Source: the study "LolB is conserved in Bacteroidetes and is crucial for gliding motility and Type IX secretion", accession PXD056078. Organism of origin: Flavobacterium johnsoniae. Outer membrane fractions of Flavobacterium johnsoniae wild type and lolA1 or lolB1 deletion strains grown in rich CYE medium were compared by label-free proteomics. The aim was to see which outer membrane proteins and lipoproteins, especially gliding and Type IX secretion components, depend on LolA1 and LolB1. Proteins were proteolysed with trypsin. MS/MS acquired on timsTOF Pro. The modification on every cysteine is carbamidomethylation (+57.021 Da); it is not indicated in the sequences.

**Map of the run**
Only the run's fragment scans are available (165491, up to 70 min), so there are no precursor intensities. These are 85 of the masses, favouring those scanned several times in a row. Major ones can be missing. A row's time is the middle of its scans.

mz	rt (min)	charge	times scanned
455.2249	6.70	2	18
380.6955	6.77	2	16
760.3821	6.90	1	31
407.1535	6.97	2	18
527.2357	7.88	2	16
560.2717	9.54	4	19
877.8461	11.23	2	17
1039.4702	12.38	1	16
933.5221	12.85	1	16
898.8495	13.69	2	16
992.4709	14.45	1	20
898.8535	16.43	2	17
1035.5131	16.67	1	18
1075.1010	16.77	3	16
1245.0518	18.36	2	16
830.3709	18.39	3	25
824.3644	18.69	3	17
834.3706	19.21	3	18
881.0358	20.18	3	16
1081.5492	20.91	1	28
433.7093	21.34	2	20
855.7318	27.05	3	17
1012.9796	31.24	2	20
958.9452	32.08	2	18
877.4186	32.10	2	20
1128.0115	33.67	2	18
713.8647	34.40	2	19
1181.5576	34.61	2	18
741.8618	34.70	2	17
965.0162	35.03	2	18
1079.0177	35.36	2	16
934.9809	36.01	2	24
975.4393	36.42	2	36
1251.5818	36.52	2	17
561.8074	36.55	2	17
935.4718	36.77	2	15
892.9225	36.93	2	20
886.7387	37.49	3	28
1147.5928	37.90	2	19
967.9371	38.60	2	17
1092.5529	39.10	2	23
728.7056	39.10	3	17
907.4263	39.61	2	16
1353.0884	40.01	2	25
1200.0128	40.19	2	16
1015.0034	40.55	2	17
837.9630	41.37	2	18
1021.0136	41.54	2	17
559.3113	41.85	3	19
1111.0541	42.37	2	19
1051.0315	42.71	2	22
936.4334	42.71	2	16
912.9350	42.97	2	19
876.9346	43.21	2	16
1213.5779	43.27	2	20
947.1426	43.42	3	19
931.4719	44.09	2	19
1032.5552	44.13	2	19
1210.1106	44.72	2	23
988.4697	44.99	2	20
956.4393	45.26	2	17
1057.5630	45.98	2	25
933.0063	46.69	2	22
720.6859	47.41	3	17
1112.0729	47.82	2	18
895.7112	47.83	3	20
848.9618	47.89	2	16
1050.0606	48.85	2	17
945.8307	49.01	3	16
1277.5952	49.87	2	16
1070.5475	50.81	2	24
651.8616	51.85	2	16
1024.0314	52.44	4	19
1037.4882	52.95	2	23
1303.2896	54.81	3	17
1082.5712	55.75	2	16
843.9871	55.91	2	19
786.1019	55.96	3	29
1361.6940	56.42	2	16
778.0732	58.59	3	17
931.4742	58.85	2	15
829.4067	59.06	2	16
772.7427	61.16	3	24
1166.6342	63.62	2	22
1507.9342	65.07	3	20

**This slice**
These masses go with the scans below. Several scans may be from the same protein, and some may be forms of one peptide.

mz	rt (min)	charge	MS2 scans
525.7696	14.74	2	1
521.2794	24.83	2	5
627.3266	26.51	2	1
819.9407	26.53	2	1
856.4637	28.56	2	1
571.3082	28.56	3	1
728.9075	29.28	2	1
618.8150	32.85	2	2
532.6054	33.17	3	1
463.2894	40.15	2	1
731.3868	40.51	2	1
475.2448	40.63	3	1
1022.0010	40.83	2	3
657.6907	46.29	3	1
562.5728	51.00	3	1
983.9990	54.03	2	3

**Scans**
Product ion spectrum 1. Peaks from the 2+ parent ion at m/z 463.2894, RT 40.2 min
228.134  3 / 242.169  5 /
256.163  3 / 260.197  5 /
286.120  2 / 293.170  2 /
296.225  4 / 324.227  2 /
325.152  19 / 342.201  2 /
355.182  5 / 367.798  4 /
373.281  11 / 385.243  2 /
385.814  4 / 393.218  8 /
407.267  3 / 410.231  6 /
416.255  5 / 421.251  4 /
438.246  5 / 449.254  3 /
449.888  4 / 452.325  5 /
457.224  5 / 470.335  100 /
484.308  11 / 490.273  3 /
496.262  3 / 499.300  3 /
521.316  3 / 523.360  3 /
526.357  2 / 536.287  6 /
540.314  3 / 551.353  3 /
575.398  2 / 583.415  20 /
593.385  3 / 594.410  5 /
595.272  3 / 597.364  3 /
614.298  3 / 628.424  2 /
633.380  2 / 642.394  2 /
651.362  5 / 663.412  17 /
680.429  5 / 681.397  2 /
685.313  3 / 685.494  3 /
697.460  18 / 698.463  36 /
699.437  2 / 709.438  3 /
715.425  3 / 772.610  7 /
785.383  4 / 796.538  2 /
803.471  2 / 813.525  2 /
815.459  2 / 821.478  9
Best candidate: EVNIPLLK (prob. 99%)
Peak annotations:
y2 +LK	260.197
y3 +L	373.281
y4 +P	470.335
y5 +I	583.415
y6 +N	697.460
y7 +V	796.538
y4-H2O	452.325
y6-NH3	680.429
b3-H2O	325.152
int NI	228.134
int IPL	324.227

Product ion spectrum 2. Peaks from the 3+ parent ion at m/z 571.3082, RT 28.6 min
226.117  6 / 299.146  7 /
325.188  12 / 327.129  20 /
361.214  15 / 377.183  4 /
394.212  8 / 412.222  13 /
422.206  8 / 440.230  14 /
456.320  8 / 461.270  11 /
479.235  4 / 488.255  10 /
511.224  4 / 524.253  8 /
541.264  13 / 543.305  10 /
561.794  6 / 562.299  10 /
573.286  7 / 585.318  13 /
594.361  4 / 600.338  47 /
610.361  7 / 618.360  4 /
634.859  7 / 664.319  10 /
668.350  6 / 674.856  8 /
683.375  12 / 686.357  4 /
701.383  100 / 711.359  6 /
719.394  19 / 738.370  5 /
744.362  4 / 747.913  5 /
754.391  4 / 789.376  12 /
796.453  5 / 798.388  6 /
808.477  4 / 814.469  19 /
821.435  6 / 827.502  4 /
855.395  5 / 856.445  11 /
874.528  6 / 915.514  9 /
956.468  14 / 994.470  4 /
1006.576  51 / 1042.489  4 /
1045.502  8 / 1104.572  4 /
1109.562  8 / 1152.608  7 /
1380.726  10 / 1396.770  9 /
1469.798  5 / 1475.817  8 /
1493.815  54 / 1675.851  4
Best candidate: FAPQVYPTSQHPIVK (prob. 99%)
Peak annotations:
y4	456.320
y7 +SQH	808.477
y9 +PT	1006.576
y10++ +Y	585.318
y11++ +V	634.859
y12 +Q	1396.770
y13 +P	1493.815
b5	543.305
y10-NH3	1152.608
y13-H2O	1475.817
int PQV	325.188
int PQVY	488.255
int PQVYPT	686.357

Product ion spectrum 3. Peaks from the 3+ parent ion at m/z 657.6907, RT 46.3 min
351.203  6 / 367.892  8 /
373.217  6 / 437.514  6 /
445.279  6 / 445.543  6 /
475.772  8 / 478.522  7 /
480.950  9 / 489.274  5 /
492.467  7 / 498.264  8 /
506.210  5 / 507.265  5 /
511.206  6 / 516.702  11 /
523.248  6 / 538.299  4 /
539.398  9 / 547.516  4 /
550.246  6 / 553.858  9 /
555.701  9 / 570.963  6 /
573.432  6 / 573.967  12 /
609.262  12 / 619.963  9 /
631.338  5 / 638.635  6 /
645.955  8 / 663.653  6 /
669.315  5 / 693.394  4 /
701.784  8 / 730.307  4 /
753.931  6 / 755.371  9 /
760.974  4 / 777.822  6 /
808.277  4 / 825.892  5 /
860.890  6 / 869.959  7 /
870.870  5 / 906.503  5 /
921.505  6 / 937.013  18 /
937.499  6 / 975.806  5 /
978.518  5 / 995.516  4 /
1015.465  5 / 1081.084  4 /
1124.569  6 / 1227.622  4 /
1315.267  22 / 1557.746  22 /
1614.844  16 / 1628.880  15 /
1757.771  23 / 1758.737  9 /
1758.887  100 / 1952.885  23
Best candidate: VIGSIQHLEYSIADAINK (prob. 90%)
Peak annotations:
y4	445.279
y6 +AD	631.338
y14	1614.844
y16 +GS	1758.887
b9++	489.274
b11 +YS	1227.622
b14-NH3++	755.371

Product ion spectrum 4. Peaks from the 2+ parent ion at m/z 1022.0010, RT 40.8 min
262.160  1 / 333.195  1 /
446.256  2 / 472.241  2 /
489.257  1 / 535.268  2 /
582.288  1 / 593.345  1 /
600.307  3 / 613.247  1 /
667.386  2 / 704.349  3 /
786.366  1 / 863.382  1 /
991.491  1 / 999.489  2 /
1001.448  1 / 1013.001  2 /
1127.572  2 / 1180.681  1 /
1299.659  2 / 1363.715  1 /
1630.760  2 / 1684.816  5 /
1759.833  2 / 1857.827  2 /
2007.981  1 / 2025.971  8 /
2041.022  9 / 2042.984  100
Best candidate: LATGEQGSATQYQDFIWK (prob. 90%)
Peak annotations:
y2 +WK	333.195
y4 +FI	593.345
y7 +YQD	999.489
y8 +Q	1127.572
y10 +AT	1299.659
y13++ +QGS	786.366
b5	472.241
b6 +Q	600.307
b6-H2O	582.288
prec-H2O++	1013.001
prec	2042.984

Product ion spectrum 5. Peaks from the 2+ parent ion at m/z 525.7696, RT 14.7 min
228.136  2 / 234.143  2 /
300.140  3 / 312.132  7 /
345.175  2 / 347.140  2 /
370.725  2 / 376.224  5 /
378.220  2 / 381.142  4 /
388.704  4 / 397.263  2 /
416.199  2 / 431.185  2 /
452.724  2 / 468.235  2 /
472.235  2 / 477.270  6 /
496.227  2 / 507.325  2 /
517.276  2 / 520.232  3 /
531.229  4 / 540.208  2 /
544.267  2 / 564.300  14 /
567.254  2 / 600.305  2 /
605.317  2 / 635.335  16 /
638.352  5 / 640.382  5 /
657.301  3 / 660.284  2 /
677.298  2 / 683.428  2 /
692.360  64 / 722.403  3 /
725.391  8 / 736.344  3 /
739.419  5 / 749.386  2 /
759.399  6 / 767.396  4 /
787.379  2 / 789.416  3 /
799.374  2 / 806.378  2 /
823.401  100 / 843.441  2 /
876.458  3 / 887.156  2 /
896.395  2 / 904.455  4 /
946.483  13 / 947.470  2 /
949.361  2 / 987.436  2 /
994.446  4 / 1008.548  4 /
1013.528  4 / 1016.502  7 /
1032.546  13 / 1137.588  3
Best candidate: NIMGASTTQK (prob. 99%)
Peak annotations:
y3 +TQK	376.224
y4 +T	477.270
y5 +S	564.300
y6 +A	635.335
y7 +G	692.360
y8 +M	823.401
b2 +NI	228.136
b4 +MG	416.199
y8-NH3	806.378
b7-H2O	657.301
int MGAS	347.140

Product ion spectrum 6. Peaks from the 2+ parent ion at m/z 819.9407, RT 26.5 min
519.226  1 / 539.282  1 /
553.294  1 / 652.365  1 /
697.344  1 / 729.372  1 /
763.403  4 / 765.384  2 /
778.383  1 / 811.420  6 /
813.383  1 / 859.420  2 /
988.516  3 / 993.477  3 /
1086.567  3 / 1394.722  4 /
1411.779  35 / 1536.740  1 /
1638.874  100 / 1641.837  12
Best candidate: INPDLVKDENGSPIK (prob. 90%)
Peak annotations:
y8	859.420
y10 +VK	1086.567
y14++	763.403
b5	553.294
b6 +V	652.365
y13-NH3	1394.722
prec-NH3++	811.420
prec	1638.874

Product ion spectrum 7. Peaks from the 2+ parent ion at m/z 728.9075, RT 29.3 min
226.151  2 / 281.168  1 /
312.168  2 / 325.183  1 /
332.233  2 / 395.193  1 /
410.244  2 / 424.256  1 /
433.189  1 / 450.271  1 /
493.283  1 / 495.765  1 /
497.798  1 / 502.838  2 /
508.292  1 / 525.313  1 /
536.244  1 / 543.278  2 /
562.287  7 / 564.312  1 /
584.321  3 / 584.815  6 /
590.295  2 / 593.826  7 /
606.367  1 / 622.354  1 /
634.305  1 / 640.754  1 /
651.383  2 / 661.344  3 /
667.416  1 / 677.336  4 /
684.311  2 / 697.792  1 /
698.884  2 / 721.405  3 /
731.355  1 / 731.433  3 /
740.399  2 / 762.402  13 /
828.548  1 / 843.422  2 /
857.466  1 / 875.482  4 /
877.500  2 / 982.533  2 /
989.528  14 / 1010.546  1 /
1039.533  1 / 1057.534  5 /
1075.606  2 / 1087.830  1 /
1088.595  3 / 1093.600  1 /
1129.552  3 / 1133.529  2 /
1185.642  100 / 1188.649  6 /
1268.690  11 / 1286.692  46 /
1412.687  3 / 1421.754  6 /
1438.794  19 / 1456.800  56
Best candidate: GLTPVNITVDDKGK (prob. 99%)
Peak annotations:
y3 +KGK	332.233
y5 +DD	562.287
y6 +V	661.344
y7 +T	762.402
y8 +I	875.482
y9 +N	989.528
y10 +V	1088.595
y11 +P	1185.642
y12 +T	1286.692
b10	1010.546
y8-H2O	857.466
y11-H2O++	584.321
y11-NH3++	584.815
y12-H2O	1268.690
b5-H2O	450.271
b6-H2O	564.312
b9-H2O	877.500
prec	1456.800
int PVNI	424.256

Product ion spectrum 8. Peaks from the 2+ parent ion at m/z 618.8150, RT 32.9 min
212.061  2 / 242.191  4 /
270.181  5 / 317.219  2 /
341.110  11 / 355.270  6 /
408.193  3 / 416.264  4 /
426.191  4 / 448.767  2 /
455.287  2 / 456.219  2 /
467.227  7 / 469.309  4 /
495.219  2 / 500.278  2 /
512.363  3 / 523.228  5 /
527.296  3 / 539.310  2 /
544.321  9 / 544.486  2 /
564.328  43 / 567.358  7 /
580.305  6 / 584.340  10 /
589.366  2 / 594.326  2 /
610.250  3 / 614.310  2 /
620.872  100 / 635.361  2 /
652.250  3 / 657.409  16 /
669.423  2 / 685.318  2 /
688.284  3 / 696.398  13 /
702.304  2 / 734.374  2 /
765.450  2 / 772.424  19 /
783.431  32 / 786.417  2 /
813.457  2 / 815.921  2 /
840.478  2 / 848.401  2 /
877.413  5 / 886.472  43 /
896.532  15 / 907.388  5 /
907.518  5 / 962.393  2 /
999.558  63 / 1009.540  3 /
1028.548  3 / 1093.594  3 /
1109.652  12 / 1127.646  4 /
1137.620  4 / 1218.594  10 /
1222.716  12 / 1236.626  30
Best candidate: GN[Ammonia-loss]GELSEIHIGK (prob. 40%)
Peak annotations:
y3 +IGK	317.219
y5 +IH	567.358
y6 +E	696.398
y7 +S	783.431
y8 +L	896.532
y8++	448.767
b4	341.110
b7-H2O	652.250
prec	1236.626

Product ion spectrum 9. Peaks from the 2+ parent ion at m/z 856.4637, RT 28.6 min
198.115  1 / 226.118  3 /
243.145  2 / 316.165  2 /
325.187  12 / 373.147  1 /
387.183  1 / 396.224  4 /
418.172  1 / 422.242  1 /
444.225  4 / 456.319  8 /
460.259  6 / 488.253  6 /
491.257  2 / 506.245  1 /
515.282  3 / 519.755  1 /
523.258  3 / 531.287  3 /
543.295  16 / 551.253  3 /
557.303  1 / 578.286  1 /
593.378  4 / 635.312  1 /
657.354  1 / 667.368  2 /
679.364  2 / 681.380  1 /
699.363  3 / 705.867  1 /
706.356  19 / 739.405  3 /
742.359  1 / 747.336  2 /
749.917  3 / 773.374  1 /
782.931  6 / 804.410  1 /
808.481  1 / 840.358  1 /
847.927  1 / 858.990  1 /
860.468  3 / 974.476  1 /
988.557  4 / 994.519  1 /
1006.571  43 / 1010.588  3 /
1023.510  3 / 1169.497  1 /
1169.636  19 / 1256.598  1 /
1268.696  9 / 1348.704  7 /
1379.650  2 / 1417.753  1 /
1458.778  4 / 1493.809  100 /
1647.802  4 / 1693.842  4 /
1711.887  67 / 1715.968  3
Same neutral mass as scan 2, in a different charge state and at about the same time. Shared peaks include scan 2's b5, y4, y7, y9 and y13.
Best candidate: FAPQVYPTSQHPIVK (prob. 99%)
Peak annotations:
y4	456.319
y5 +H	593.378
y7 +SQ	808.481
y9 +PT	1006.571
y10 +Y	1169.636
y11 +V	1268.696
y13 +PQ	1493.809
y14++ +A	782.931
b3 +FAP	316.165
b4 +Q	444.225
b5 +V	543.295
b6 +Y	706.356
b11	1256.598
y7-NH3++	396.224
y9-H2O	988.557
b9-NH3	974.476
int PQ	226.118
int PQV	325.187
int PQVY	488.253

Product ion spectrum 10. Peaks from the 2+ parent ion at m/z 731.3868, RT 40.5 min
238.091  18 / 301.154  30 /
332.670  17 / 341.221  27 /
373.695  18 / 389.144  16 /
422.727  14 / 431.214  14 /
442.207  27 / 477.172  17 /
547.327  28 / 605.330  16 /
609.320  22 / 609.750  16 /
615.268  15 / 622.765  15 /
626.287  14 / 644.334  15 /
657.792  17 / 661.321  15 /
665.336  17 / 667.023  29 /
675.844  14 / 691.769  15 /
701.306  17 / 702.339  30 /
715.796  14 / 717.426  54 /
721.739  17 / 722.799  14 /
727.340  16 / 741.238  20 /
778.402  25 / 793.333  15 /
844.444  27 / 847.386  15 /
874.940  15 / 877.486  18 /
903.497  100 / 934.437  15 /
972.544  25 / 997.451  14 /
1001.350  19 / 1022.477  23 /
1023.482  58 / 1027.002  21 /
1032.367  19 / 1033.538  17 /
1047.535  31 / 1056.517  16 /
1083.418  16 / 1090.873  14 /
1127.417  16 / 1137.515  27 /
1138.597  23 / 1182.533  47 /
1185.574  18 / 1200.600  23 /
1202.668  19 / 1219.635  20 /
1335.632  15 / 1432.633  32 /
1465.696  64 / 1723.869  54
Best candidate: no reliable match

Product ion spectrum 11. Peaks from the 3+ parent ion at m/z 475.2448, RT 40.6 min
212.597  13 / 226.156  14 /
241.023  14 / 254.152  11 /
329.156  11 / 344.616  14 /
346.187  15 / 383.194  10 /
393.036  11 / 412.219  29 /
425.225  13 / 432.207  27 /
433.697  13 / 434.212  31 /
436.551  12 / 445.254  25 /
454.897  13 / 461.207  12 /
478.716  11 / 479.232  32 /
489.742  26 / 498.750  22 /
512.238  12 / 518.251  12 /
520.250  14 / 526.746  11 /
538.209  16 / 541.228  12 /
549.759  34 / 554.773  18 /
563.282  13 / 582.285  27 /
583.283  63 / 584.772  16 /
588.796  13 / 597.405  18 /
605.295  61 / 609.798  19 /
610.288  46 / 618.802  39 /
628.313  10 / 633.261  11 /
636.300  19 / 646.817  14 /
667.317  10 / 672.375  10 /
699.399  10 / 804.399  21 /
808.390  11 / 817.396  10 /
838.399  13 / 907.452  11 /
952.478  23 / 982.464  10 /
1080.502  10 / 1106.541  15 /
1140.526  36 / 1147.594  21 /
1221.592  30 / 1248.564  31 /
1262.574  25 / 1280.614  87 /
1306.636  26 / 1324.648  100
Best candidate: none found

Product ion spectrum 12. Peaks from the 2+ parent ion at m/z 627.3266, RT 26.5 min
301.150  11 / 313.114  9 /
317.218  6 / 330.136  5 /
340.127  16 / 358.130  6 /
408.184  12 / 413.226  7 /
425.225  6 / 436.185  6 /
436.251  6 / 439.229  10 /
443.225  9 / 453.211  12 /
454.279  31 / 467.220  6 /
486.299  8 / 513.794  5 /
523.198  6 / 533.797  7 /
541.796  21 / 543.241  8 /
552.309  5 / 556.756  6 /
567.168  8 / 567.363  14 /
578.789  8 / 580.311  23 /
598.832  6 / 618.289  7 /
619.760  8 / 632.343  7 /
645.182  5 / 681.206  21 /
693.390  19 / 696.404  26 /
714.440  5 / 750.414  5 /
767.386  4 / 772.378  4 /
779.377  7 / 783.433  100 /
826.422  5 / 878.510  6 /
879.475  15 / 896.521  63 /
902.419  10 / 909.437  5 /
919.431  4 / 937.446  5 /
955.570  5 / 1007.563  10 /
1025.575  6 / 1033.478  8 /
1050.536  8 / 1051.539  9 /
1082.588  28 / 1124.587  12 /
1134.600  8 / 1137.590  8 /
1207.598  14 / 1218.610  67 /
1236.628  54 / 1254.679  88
Best candidate: GNGELSEIHIGK (prob. 99%)
Peak annotations:
y3 +IGK	317.218
y4 +H	454.279
y5 +I	567.363
y6 +E	696.404
y7 +S	783.433
y8 +L	896.521
y9 +E	1025.575
y10 +G	1082.588
y10++	541.796
b4	358.130
b9	937.446
b10 +I	1050.536
y8-H2O	878.510
y9-H2O	1007.563
b4-H2O	340.127
b5-H2O	453.211
b9-H2O	919.431
b10 isotope	1051.539

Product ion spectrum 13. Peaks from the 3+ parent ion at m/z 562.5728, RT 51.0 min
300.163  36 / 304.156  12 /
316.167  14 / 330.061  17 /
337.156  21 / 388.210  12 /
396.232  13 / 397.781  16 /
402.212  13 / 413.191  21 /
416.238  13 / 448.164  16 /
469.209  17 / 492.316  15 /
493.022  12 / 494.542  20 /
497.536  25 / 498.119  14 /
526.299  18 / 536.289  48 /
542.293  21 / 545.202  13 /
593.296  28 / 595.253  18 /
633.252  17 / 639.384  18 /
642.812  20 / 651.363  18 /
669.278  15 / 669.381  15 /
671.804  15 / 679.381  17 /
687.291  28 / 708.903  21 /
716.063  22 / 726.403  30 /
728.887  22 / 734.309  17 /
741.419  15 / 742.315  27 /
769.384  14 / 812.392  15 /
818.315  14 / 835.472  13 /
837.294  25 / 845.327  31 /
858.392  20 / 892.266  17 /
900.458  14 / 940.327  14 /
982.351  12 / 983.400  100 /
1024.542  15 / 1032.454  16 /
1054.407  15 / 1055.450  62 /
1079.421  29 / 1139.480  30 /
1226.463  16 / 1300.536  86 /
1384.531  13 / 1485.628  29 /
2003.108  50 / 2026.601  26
Best candidate: unassigned

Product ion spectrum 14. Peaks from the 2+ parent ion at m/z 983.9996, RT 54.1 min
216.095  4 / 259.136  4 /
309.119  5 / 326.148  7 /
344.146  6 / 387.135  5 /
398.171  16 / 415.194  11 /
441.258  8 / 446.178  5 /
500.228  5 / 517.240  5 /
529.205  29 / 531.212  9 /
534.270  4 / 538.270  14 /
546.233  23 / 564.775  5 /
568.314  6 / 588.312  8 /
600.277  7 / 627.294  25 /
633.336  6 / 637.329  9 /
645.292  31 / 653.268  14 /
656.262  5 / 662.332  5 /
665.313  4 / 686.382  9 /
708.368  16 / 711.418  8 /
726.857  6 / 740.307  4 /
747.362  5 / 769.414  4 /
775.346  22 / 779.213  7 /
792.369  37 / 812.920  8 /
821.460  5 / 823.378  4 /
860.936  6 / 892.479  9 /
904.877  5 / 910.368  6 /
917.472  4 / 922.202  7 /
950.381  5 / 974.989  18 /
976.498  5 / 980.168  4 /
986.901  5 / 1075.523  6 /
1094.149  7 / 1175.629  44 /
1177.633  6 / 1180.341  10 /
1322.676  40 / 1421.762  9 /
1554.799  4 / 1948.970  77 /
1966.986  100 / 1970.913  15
Best candidate: QSQAMVFPWAIAVYNNK (prob. 99%)
Peak annotations:
y4	538.270
y5 +V	637.329
y6 +A	708.368
y7 +I	821.460
y8 +A	892.479
y10 +PW	1175.629
y10++	588.312
y11 +F	1322.676
y12 +V	1421.762
b2 +QS	216.095
b4 +QA	415.194
b5 +M	546.233
b6 +V	645.292
b7 +F	792.369
b9 +PW	1075.523
b3-H2O	326.148
b4-NH3	398.171
b5-NH3	529.205
b6-H2O	627.294
b7-NH3	775.346
prec-H2O++	974.989
prec	1966.986

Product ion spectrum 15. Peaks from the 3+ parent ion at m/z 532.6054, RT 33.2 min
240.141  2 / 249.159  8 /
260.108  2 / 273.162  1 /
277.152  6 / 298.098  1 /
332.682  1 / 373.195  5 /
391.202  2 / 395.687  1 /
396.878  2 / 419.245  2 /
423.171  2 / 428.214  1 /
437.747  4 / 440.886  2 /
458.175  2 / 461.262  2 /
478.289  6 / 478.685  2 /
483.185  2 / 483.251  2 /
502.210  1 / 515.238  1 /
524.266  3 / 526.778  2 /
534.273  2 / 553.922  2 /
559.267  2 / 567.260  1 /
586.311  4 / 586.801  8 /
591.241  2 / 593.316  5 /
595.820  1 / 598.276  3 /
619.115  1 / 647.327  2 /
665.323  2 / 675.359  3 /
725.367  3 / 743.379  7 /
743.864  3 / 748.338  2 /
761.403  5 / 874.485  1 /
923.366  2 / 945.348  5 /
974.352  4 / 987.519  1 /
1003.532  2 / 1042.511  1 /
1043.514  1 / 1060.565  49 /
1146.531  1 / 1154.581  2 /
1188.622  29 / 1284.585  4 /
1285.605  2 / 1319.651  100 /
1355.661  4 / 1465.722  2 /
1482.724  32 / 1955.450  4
Best candidate: IYMQGELPADFRR (prob. 99%)
Peak annotations:
y3 +FRR	478.289
y4 +D	593.316
y5++ +A	332.682
y6 +P	761.403
y7 +L	874.485
y7++	437.747
y8 +E	1003.532
y9 +G	1060.565
y10 +Q	1188.622
y10+++	396.878
y11 +M	1319.651
y12 +Y	1482.724
b2 +IY	277.152
y3-NH3	461.262
y5-NH3	647.327
y9-NH3	1043.514
a2	249.159
int MQ	260.108
int YMQ	423.171
int QGEL	428.214

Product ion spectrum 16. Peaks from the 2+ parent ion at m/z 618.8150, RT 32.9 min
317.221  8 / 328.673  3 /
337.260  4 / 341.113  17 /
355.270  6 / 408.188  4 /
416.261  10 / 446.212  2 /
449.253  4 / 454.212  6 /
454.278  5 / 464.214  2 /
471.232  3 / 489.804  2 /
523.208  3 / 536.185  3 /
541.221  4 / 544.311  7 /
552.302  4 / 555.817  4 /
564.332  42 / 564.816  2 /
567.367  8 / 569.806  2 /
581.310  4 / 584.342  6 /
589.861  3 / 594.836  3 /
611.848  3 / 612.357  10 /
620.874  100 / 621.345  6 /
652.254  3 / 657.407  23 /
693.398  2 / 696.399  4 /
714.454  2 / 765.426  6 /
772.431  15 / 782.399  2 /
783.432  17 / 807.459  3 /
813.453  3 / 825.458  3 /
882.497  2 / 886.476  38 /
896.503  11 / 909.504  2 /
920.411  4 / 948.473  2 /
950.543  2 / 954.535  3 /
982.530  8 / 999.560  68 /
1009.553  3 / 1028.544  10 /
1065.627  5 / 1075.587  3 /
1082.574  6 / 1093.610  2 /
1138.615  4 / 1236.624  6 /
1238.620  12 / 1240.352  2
Against scan 12, this peptide measures about 17.02 Da lighter. Shared peaks include that scan's y3, y4, y5, y6, y7, y8 and y10. Moved by the same mass: scan 12's b4 to 341.113, b9 to 920.411.
Best candidate: GN[Ammonia-loss]GELSEIHIGK (prob. 75%)
Peak annotations:
y3 +IGK	317.221
y4 +H	454.278
y5 +I	567.367
y6 +E	696.399
y7 +S	783.432
y8 +L	896.503
y10 +GE	1082.574
b4	341.113
b6 +LS	541.221
b9 +EIH	920.411
y7-H2O	765.426
y11-H2O++	581.310
b6-H2O	523.208
b7-H2O	652.254
prec	1236.624

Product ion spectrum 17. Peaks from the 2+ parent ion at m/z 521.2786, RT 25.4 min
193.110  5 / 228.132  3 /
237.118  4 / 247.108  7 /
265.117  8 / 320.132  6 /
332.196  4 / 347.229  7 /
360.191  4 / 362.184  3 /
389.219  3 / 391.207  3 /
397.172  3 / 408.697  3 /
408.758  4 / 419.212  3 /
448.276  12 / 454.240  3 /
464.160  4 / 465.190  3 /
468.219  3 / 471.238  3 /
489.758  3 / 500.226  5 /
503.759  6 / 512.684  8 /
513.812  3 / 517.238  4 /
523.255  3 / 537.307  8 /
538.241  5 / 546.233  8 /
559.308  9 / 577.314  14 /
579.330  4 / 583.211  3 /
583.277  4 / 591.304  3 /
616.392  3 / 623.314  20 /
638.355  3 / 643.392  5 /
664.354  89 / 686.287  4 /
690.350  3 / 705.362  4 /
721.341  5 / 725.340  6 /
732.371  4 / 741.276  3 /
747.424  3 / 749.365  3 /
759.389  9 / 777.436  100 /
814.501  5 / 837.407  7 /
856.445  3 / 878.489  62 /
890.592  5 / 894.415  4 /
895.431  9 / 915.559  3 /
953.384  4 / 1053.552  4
Best candidate: YTLSETSLK (prob. 99%)
Peak annotations:
y3 +SLK	347.229
y4 +T	448.276
y5 +E	577.314
y6 +S	664.354
y7 +L	777.436
y7++	389.219
y8 +T	878.489
b2 +YT	265.117
b8	895.431
y5-H2O	559.308
b2-H2O	247.108
b3-H2O	360.191

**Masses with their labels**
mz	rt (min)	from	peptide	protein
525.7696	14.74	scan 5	NIMGASTTQK	gldG
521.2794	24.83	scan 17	YTLSETSLK	gldG
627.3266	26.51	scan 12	GNGELSEIHIGK	gldG
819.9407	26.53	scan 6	INPDLVKDENGSPIK	gldG
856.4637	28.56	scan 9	FAPQVYPTSQHPIVK	gldG
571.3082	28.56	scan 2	FAPQVYPTSQHPIVK	gldG
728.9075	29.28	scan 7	GLTPVNITVDDKGK	gldG
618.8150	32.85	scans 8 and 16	GN[Ammonia-loss]GELSEIHIGK (uncertain)	gldG, if the peptide is right
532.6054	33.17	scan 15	IYMQGELPADFRR	gldG
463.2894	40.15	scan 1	EVNIPLLK	gldG
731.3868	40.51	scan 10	no label	-
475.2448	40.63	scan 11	no label	-
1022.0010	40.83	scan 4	LATGEQGSATQYQDFIWK	gldG
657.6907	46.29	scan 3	VIGSIQHLEYSIADAINK	gldG
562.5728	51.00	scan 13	no label	-
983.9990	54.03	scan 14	QSQAMVFPWAIAVYNNK	gldG

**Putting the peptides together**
- Scans 1, 2, 3, 4, 5, 6, 7, 9, 12, 14, 15 and 17: 11 peptides of Gliding motility protein GldG (gldG, Q93LN0). These scans cover residues 41-49, 62-74, 118-184, 198-209 and 313-360 of its 561 residues. Scans 8 and 16 may belong here too.